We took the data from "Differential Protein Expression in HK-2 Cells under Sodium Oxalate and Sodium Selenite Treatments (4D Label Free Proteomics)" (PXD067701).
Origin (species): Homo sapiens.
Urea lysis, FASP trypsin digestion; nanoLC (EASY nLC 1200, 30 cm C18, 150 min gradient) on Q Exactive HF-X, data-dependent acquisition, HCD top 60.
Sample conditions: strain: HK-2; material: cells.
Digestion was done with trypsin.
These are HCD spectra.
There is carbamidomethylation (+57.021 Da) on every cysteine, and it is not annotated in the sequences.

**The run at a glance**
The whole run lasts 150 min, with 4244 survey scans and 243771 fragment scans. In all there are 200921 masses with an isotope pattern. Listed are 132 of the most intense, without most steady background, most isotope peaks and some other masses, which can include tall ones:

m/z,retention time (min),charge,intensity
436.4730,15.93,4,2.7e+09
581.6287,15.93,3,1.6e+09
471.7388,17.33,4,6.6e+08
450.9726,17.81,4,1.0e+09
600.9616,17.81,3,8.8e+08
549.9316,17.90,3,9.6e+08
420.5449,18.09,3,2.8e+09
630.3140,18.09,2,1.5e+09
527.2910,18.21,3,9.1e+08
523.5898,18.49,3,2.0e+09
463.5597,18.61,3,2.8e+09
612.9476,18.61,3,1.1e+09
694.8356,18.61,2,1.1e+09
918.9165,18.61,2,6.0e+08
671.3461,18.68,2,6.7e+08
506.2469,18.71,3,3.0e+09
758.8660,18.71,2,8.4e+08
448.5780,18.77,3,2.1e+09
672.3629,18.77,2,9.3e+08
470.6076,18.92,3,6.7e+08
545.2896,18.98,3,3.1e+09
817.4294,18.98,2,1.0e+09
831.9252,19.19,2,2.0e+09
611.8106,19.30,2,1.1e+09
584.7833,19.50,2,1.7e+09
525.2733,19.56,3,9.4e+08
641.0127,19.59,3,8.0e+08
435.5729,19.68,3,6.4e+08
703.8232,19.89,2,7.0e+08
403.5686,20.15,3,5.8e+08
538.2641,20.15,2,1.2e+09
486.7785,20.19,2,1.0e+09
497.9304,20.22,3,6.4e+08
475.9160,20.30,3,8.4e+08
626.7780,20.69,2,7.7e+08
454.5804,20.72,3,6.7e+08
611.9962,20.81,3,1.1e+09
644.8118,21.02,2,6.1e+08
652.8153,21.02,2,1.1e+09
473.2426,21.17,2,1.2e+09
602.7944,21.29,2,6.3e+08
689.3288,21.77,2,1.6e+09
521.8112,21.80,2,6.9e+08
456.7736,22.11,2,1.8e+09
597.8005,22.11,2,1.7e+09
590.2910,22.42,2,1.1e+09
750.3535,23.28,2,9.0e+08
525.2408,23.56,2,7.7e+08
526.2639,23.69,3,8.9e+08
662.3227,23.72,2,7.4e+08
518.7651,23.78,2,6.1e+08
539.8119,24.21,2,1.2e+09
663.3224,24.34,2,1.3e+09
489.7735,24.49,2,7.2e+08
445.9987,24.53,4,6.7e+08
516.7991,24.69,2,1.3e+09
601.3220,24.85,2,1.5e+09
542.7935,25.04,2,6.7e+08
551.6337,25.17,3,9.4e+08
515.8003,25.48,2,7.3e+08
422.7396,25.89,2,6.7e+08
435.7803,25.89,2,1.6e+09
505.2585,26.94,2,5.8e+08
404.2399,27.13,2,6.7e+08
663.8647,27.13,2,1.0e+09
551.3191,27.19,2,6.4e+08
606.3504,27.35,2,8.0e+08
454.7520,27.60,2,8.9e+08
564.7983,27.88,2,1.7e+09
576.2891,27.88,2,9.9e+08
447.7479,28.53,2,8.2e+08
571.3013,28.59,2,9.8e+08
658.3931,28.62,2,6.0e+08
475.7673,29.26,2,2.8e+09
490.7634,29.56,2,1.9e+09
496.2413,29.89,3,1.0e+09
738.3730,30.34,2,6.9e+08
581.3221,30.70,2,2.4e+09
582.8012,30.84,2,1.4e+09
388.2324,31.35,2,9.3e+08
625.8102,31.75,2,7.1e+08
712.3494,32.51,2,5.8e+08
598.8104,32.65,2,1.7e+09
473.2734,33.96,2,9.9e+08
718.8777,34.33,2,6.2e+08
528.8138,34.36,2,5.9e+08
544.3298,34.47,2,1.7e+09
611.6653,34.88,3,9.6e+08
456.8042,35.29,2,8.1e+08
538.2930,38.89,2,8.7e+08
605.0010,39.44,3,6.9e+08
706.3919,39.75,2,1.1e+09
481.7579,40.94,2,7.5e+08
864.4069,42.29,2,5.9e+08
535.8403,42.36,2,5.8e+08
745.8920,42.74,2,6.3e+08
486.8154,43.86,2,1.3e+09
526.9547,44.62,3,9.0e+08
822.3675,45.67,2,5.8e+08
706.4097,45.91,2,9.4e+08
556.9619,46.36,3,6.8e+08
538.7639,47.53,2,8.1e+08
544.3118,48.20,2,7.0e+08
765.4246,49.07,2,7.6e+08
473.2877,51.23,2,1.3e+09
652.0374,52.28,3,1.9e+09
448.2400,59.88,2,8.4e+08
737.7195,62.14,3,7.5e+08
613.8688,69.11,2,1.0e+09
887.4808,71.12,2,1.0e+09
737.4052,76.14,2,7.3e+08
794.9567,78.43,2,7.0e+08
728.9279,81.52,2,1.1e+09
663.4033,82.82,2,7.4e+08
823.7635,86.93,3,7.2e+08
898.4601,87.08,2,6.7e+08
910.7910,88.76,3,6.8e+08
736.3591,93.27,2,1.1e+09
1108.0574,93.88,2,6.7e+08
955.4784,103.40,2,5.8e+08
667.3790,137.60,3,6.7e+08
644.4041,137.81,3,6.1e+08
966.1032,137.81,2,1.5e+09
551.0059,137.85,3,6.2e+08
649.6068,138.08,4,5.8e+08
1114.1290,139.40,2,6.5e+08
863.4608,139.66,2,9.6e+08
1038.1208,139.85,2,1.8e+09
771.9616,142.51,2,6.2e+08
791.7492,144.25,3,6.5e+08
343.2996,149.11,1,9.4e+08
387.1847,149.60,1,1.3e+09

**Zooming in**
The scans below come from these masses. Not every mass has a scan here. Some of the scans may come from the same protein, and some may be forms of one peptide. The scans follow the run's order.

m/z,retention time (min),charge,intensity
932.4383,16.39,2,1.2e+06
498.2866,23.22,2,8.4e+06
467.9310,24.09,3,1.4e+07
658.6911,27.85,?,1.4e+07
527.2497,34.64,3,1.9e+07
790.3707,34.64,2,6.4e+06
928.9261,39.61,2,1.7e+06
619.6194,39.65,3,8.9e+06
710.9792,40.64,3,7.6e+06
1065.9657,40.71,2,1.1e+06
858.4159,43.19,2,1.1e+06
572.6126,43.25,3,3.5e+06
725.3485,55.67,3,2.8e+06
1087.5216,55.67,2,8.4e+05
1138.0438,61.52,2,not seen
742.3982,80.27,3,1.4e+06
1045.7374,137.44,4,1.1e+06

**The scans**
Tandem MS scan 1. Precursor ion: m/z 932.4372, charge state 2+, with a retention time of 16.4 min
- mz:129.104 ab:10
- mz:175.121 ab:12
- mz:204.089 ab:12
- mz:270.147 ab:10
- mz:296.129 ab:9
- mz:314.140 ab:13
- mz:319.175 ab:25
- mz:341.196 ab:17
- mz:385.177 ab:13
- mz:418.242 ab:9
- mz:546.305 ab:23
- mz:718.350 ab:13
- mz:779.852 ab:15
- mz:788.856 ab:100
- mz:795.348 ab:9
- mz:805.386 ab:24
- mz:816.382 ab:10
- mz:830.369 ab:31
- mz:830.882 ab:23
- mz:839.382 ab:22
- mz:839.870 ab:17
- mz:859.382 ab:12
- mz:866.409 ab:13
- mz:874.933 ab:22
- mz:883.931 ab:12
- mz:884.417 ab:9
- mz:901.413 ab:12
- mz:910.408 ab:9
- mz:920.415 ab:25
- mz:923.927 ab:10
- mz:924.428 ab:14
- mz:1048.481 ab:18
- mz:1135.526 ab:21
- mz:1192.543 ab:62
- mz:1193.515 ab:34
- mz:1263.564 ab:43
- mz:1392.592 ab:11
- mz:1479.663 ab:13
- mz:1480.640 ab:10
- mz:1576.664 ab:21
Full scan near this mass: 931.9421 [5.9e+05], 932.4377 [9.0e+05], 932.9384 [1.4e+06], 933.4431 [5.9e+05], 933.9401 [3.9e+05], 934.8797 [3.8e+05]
Peptide: VSTPSEAGSQDSGDGAVGSR
Estimated confidence: secure, 99%
Other contenders: n/a
Source protein: Cytoplasmic dynein 1 intermediate chain 2 (DYNC1I2, Q13409)
Ion assignments: y1 (175.12) | b3-H2O (270.15) | int(PSE-H2O) (296.13) | int(PSE) (314.14) | y3 (319.18) | int(PSEA) (385.18) | y4 (418.24) | y6 (546.31) | y8 (718.35) | y17-H2O++ (779.85) | y17++ (788.86) | y9 (805.39) | b9 (816.38) | y18-H2O++ (830.37) | y18++ (839.38) | y10 (920.42) | parent-NH3++ (923.93) | parent-NH3++ isotope (924.43) | y11 (1048.48) | y12 (1135.53) | y13 (1192.54) | y14 (1263.56) | y15 (1392.59) | y16 (1479.66) | y17 (1576.66)

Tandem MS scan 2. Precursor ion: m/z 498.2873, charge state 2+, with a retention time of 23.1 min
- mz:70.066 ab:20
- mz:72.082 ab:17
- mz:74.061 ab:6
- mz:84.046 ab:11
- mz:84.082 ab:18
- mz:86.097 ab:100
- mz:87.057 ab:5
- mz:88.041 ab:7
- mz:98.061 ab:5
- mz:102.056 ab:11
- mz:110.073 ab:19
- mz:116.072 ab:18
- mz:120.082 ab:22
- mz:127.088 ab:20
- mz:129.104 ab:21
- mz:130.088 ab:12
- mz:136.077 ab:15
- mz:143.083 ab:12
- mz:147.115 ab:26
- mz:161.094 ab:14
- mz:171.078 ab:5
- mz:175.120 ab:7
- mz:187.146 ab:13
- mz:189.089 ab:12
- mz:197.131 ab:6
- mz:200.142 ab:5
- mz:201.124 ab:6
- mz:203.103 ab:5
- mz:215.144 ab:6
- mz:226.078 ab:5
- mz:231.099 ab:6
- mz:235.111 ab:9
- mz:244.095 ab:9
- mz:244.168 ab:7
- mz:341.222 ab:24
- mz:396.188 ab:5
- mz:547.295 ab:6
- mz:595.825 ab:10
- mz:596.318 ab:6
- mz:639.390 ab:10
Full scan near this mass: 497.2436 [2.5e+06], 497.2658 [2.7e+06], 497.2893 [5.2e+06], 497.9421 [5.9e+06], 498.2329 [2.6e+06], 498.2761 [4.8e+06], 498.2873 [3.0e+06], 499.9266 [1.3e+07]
Peptide: ENLGIQPPK
Estimated confidence: secure, 99%
Other contenders: n/a
Source protein: 26S proteasome regulatory subunit 6A (PSMC3, P17980)
Ion assignments: immonium P (70.07) | immonium E-H2O (84.05) | immonium K-NH3 (84.08) | immonium L/I (86.10) | immonium N (87.06) | a1 (102.06) | y1-H2O (129.10) | y1-NH3 (130.09) | y1 (147.12) | b2 (244.10) | y2 (244.17) | y3 (341.22) | b4-H2O (396.19) | y6 (639.39)

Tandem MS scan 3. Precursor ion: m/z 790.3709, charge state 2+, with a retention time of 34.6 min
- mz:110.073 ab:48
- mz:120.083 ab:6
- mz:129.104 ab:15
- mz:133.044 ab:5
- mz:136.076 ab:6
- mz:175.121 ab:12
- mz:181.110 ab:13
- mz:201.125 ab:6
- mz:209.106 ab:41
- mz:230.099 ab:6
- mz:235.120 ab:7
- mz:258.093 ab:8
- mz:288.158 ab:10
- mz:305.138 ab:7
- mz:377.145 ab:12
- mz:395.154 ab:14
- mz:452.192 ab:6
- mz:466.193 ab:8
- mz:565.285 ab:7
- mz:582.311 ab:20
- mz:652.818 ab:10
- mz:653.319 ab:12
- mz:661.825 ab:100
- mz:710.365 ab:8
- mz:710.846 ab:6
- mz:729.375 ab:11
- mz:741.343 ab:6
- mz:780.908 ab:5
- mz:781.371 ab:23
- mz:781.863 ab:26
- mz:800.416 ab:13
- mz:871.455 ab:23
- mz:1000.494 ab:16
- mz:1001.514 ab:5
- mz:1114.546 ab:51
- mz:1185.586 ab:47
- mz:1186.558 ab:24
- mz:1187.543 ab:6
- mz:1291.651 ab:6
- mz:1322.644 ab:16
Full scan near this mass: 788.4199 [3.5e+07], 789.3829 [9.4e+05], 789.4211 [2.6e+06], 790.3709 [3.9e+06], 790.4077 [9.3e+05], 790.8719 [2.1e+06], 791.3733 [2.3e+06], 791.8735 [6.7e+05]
Peptide: CPHANEAAFPFYR
Estimated confidence: secure, 99%
Other contenders: n/a
Source protein: CCN family member 1 (CCN1, O00622)
Ion assignments: immonium H (110.07) | immonium F (120.08) | a1 (133.04) | immonium Y (136.08) | y1 (175.12) | int(HA-CO) (181.11) | int(HA) (209.11) | a2 (230.10) | int(PH) (235.12) | b2 (258.09) | b3-H2O (377.15) | b3 (395.15) | int(HANE) (452.19) | b4 (466.19) | y4-NH3 (565.29) | y4 (582.31) | y11-H2O++ (652.82) | y11-NH3++ (653.32) | y11++ (661.83) | y5 (729.38) | parent-H2O++ (781.37) | parent-NH3++ (781.86) | y6 (800.42) | y7 (871.46) | y8 (1000.49) | y9 (1114.55) | y10 (1185.59) | y11 (1322.64)

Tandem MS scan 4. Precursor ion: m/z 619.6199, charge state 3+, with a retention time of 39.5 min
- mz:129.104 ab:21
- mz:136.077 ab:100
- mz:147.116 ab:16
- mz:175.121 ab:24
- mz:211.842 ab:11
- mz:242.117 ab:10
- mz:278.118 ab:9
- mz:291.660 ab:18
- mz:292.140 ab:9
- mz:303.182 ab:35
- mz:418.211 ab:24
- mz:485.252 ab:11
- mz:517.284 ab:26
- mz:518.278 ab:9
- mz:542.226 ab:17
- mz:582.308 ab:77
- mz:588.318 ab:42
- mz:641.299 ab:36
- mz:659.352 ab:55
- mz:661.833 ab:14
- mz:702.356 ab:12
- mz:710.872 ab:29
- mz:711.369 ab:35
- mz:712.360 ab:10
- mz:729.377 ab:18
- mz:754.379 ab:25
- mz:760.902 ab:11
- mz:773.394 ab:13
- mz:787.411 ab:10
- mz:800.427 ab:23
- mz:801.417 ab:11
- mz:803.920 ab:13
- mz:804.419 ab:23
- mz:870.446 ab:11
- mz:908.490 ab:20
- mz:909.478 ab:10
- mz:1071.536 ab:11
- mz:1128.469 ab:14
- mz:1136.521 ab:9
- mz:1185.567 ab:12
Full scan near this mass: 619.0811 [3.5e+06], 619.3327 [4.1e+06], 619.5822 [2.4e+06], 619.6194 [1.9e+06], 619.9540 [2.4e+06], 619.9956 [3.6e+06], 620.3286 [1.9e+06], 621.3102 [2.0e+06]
Relative to scan 3, the neutral mass is about 277.11 Da heavier. Recurring here: that scan's y1, y4, y5, y6, y10 and y11++.
Peptide: YNCPHANEAAFPFYR
Estimated confidence: probable, 90%
Other contenders: n/a
Source protein: CCN family member 1 (CCN1, O00622)
Ion assignments: immonium Y (136.08) | y1 (175.12) | b2 (278.12) | y4++ (291.66) | y3 (485.25) | y4 (582.31) | y11++ (661.83) | y5-NH3 (712.36) | y5 (729.38) | y6 (800.43) | b10 (1128.47) | y10 (1185.57)

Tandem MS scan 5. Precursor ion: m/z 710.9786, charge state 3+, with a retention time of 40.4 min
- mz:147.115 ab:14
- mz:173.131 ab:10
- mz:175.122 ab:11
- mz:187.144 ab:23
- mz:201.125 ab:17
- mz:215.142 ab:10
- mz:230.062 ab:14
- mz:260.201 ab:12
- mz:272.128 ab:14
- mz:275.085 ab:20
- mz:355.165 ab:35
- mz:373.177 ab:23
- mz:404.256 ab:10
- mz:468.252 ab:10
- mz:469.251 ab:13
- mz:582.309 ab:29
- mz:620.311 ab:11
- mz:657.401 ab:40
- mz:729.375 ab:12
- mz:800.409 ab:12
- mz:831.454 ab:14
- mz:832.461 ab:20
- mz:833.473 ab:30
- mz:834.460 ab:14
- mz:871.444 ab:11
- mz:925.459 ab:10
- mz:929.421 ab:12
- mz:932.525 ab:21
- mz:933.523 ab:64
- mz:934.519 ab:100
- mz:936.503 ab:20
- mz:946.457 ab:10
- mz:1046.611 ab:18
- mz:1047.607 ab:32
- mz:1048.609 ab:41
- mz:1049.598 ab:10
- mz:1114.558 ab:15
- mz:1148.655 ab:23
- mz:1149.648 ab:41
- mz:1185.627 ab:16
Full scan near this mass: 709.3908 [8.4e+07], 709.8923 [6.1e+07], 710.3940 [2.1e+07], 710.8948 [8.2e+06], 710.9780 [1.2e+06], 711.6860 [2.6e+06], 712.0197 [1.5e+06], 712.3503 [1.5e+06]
Relative to scan 4, the neutral mass is about 274.08 Da heavier. The peaks in common include that scan's y1, y4, y5 and y6.
Peptide: CNYNCPHANEAAFPFYR
Estimated confidence: probable, 90%
Other contenders: n/a
Source protein: CCN family member 1 (CCN1, O00622)
Ion assignments: y1 (175.12) | b2 (275.09) | y4 (582.31) | y5 (729.38) | y6 (800.41) | y7 (871.44) | y9 (1114.56)

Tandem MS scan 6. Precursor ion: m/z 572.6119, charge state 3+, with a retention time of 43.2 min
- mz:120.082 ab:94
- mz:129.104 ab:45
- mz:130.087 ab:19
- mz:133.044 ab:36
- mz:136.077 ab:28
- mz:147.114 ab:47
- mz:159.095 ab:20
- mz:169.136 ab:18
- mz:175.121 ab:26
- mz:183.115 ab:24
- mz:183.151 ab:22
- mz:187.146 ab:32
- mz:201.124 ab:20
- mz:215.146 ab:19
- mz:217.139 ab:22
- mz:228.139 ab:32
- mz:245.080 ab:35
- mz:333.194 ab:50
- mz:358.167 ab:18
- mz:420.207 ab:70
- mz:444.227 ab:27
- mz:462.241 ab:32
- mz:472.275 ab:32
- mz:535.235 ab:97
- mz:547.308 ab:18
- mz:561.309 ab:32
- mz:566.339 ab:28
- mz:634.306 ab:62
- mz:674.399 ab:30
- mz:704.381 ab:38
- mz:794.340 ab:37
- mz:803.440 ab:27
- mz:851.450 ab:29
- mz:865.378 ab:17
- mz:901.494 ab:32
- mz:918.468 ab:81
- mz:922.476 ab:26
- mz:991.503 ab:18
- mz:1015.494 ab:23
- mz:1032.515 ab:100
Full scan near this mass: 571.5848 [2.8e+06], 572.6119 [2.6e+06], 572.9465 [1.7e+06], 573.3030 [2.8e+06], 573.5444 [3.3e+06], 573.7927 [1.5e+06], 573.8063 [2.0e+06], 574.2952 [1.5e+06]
Peptide: SPTHPALFACVDGMGR
Estimated confidence: probable, 90%
Other contenders: n/a
Source protein: Cytoplasmic dynein 1 intermediate chain 2 (DYNC1I2, Q13409)
Ion assignments: immonium F (120.08) | immonium C(cam) (133.04) | y1 (175.12) | y4 (420.21) | y5 (535.24) | y6 (634.31) | b7 (704.38) | y7 (794.34) | b8 (851.45) | y8 (865.38)

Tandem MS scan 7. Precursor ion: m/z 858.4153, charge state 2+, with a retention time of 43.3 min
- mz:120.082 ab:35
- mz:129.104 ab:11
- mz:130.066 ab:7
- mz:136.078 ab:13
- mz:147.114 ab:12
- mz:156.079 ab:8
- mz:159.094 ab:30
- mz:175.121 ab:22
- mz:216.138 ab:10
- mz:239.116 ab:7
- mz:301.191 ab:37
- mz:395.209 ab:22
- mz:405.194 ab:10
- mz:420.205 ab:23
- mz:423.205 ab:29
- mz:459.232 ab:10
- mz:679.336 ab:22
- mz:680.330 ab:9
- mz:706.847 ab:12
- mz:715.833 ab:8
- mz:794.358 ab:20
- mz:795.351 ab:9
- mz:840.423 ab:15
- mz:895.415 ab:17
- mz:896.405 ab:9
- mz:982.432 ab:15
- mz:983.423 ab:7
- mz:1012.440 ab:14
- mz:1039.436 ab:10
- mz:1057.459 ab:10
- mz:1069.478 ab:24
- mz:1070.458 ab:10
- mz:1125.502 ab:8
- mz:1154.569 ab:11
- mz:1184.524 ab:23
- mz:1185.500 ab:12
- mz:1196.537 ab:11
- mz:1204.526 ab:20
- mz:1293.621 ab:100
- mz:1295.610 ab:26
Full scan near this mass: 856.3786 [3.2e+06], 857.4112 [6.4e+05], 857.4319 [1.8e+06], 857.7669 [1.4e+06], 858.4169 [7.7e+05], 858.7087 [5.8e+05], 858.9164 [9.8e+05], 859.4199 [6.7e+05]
Peptide: SPTHPALFACVDGMGR
Estimated confidence: probable, 90%
Other contenders: n/a
Source protein: Cytoplasmic dynein 1 intermediate chain 2 (DYNC1I2, Q13409)
Ion assignments: immonium F (120.08) | y1 (175.12) | a4 (395.21) | b4-H2O (405.19) | y4 (420.21) | b4 (423.21) | y13-H2O++ (706.85) | y13++ (715.83) | y9 (1012.44) | y10 (1125.50) | y11 (1196.54) | y12 (1293.62)

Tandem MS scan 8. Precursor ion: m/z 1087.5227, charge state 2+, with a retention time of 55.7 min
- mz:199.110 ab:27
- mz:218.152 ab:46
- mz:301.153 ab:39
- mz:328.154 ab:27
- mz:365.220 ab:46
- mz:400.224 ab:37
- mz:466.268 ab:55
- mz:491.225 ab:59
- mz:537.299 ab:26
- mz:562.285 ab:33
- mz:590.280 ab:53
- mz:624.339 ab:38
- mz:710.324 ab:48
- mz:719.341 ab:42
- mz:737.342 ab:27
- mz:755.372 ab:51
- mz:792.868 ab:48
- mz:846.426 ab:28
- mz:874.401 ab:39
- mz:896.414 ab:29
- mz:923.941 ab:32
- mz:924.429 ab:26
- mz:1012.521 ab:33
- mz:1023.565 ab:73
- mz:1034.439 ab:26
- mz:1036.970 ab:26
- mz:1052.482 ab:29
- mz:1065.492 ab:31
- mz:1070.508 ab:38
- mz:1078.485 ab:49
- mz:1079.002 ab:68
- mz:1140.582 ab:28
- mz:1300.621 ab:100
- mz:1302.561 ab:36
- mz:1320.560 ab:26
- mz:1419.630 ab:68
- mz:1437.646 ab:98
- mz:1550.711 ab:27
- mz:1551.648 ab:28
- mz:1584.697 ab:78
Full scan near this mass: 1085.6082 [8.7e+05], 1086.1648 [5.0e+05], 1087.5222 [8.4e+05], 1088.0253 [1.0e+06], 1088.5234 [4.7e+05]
Peptide: TPEYVFHCQSAVMSATFAK
Estimated confidence: secure, 99%
Other contenders: n/a
Source protein: Cytoplasmic dynein 1 intermediate chain 2 (DYNC1I2, Q13409)
Ion assignments: b2 (199.11) | y2 (218.15) | b3 (328.15) | y3 (365.22) | y4 (466.27) | y5 (537.30) | y11-NH3++ (562.29) | b5 (590.28) | y6 (624.34) | b12++ (710.32) | y13++ (719.34) | b6 (737.34) | y7 (755.37) | y14++ (792.87) | b7 (874.40) | y16++ (923.94) | y10 (1012.52) | b8 (1034.44) | y18++ (1036.97) | parent-H2O++ (1078.49) | parent-NH3++ (1079.00) | y11 (1140.58) | y12 (1300.62) | b11-H2O (1302.56) | b11 (1320.56) | b12 (1419.63) | y13 (1437.65)

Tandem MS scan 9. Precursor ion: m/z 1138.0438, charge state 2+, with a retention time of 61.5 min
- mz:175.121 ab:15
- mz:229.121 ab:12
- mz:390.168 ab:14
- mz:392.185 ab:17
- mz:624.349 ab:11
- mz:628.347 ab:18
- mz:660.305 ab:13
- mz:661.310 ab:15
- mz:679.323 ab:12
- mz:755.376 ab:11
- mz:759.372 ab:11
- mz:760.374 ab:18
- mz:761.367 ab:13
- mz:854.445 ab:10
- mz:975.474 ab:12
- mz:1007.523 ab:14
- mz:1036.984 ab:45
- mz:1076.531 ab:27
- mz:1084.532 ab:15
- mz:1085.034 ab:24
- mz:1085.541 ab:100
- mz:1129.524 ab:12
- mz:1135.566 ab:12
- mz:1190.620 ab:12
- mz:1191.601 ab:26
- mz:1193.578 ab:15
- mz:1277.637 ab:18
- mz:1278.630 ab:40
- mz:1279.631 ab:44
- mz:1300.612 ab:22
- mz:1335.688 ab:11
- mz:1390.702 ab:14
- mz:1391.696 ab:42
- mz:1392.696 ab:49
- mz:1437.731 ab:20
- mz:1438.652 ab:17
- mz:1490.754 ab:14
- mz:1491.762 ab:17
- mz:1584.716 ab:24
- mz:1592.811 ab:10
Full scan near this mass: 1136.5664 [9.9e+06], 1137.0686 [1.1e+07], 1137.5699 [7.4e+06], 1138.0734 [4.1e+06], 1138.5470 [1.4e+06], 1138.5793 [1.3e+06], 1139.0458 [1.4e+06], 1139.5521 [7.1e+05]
Relative to scan 8, the neutral mass is about 101.04 Da heavier. Recurring here: that scan's y7, y12 and y18++.
Peptide: TTPEYVFHCQSAVMSATFAK
Estimated confidence: probable, 90%
Other contenders: n/a
Source protein: Cytoplasmic dynein 1 intermediate chain 2 (DYNC1I2, Q13409)
Ion assignments: y7 (755.38) | y8 (854.45) | b8 (975.47) | y18++ (1036.98) | parent-NH3++ (1129.52) | y12 (1300.61) | y14 (1584.72)

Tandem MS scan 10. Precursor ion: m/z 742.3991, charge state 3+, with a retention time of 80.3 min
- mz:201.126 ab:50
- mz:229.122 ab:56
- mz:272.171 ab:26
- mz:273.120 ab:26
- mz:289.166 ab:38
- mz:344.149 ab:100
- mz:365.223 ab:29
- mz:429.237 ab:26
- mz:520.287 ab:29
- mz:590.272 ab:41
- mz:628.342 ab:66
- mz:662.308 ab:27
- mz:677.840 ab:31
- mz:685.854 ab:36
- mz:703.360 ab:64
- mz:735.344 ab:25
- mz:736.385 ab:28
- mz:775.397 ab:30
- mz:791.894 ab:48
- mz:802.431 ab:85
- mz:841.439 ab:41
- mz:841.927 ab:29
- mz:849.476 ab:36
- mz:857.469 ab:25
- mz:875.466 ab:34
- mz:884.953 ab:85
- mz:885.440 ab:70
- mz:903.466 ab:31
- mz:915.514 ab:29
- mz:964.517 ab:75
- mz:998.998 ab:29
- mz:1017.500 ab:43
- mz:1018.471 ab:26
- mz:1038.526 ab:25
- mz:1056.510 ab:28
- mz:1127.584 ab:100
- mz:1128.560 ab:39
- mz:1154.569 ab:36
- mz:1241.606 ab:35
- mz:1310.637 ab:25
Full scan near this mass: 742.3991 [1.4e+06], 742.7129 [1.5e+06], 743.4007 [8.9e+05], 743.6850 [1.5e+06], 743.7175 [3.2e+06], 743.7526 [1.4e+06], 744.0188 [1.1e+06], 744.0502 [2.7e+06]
Peptide: HPNLVVGGTYSGQIVLWDNR
Estimated confidence: probable, 90%
Other contenders: n/a
Source protein: Cytoplasmic dynein 1 intermediate chain 2 (DYNC1I2, Q13409) (or a close relative)
Ion assignments: int(SGQ) (273.12) | y2 (289.17) | b9-H2O++ (429.24) | y4 (590.27) | y5 (703.36) | parent-H2O+++ (736.39) | y6 (802.43) | b9-H2O (857.47) | b9 (875.47) | y7 (915.51) | b19-NH3++ (1017.50) | b10 (1038.53) | b13 (1310.64)

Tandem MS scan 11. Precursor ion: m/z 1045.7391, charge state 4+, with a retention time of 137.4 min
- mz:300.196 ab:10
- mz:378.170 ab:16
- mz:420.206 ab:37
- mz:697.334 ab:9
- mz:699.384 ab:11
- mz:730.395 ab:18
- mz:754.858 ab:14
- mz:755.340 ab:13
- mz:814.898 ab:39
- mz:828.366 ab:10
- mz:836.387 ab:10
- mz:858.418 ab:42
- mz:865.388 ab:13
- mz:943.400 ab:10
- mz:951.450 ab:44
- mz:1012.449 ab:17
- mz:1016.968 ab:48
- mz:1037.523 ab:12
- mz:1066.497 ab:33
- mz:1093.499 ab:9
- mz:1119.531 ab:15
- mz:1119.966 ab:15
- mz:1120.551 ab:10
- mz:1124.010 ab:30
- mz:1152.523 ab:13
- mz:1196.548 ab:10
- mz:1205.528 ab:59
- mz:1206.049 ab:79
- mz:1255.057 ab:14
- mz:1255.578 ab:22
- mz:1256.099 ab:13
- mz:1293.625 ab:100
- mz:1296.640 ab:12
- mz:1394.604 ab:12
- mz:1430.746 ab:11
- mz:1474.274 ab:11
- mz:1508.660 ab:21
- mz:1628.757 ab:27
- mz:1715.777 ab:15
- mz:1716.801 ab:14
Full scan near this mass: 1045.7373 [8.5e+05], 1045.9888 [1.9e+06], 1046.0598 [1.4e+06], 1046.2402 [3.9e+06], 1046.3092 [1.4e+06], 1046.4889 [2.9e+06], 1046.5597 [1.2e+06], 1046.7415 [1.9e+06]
Against scan 7, this peptide measures about 2464.11 Da heavier. Shared peaks include scan 7's y4, y9, y11 and y12.
Peptide: NNKPLYSFEDNADYVYDVMWSPTHPALFACVDGMGR
Estimated confidence: probable, 90%
Other contenders: n/a
Source protein: Cytoplasmic dynein 1 intermediate chain 2 (DYNC1I2, Q13409)
Ion assignments: int(DYV) (378.17) | y4 (420.21) | b12++ (697.33) | b6 (730.40) | y15++ (814.90) | b14++ (836.39) | y16++ (858.42) | y17++ (951.45) | y9 (1012.45) | y18++ (1016.97) | y19++ (1066.50) | y20++ (1124.01) | y11 (1196.55) | y21++ (1205.53) | y22++ (1255.06) | y12 (1293.63) | b13 (1508.66) | y15 (1628.76) | y16 (1715.78)

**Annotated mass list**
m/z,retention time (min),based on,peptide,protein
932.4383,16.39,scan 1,VSTPSEAGSQDSGDGAVGSR,DYNC1I2
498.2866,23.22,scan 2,ENLGIQPPK,PSMC3
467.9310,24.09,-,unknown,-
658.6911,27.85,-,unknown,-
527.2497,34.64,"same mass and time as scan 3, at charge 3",CPHANEAAFPFYR,CCN1
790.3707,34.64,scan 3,CPHANEAAFPFYR,CCN1
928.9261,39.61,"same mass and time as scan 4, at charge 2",YNCPHANEAAFPFYR,CCN1
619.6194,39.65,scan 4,YNCPHANEAAFPFYR,CCN1
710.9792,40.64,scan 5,CNYNCPHANEAAFPFYR,CCN1
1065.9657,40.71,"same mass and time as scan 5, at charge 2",CNYNCPHANEAAFPFYR,CCN1
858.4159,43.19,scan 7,SPTHPALFACVDGMGR,DYNC1I2
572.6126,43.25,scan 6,SPTHPALFACVDGMGR,DYNC1I2
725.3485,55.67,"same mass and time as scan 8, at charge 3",TPEYVFHCQSAVMSATFAK,DYNC1I2
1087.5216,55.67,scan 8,TPEYVFHCQSAVMSATFAK,DYNC1I2
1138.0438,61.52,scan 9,TTPEYVFHCQSAVMSATFAK,DYNC1I2
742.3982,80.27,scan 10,HPNLVVGGTYSGQIVLWDNR,DYNC1I2 (or a close relative)
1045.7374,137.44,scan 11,NNKPLYSFEDNADYVYDVMWSPTHPALFACVDGMGR,DYNC1I2

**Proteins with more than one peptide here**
- Scans 1, 6, 7, 8, 9, 10 and 11: 6 peptides of Cytoplasmic dynein 1 intermediate chain 2 (DYNC1I2, Q13409). These scans cover residues 93-112, 323-342, 344-363 and 513-548 of its 638 residues. 1 of the peptides could also come from a close relative.
- Scans 3, 4 and 5: 3 peptides of CCN family member 1 (CCN1, O00622). These scans cover residues 355-371 of its 381 residues.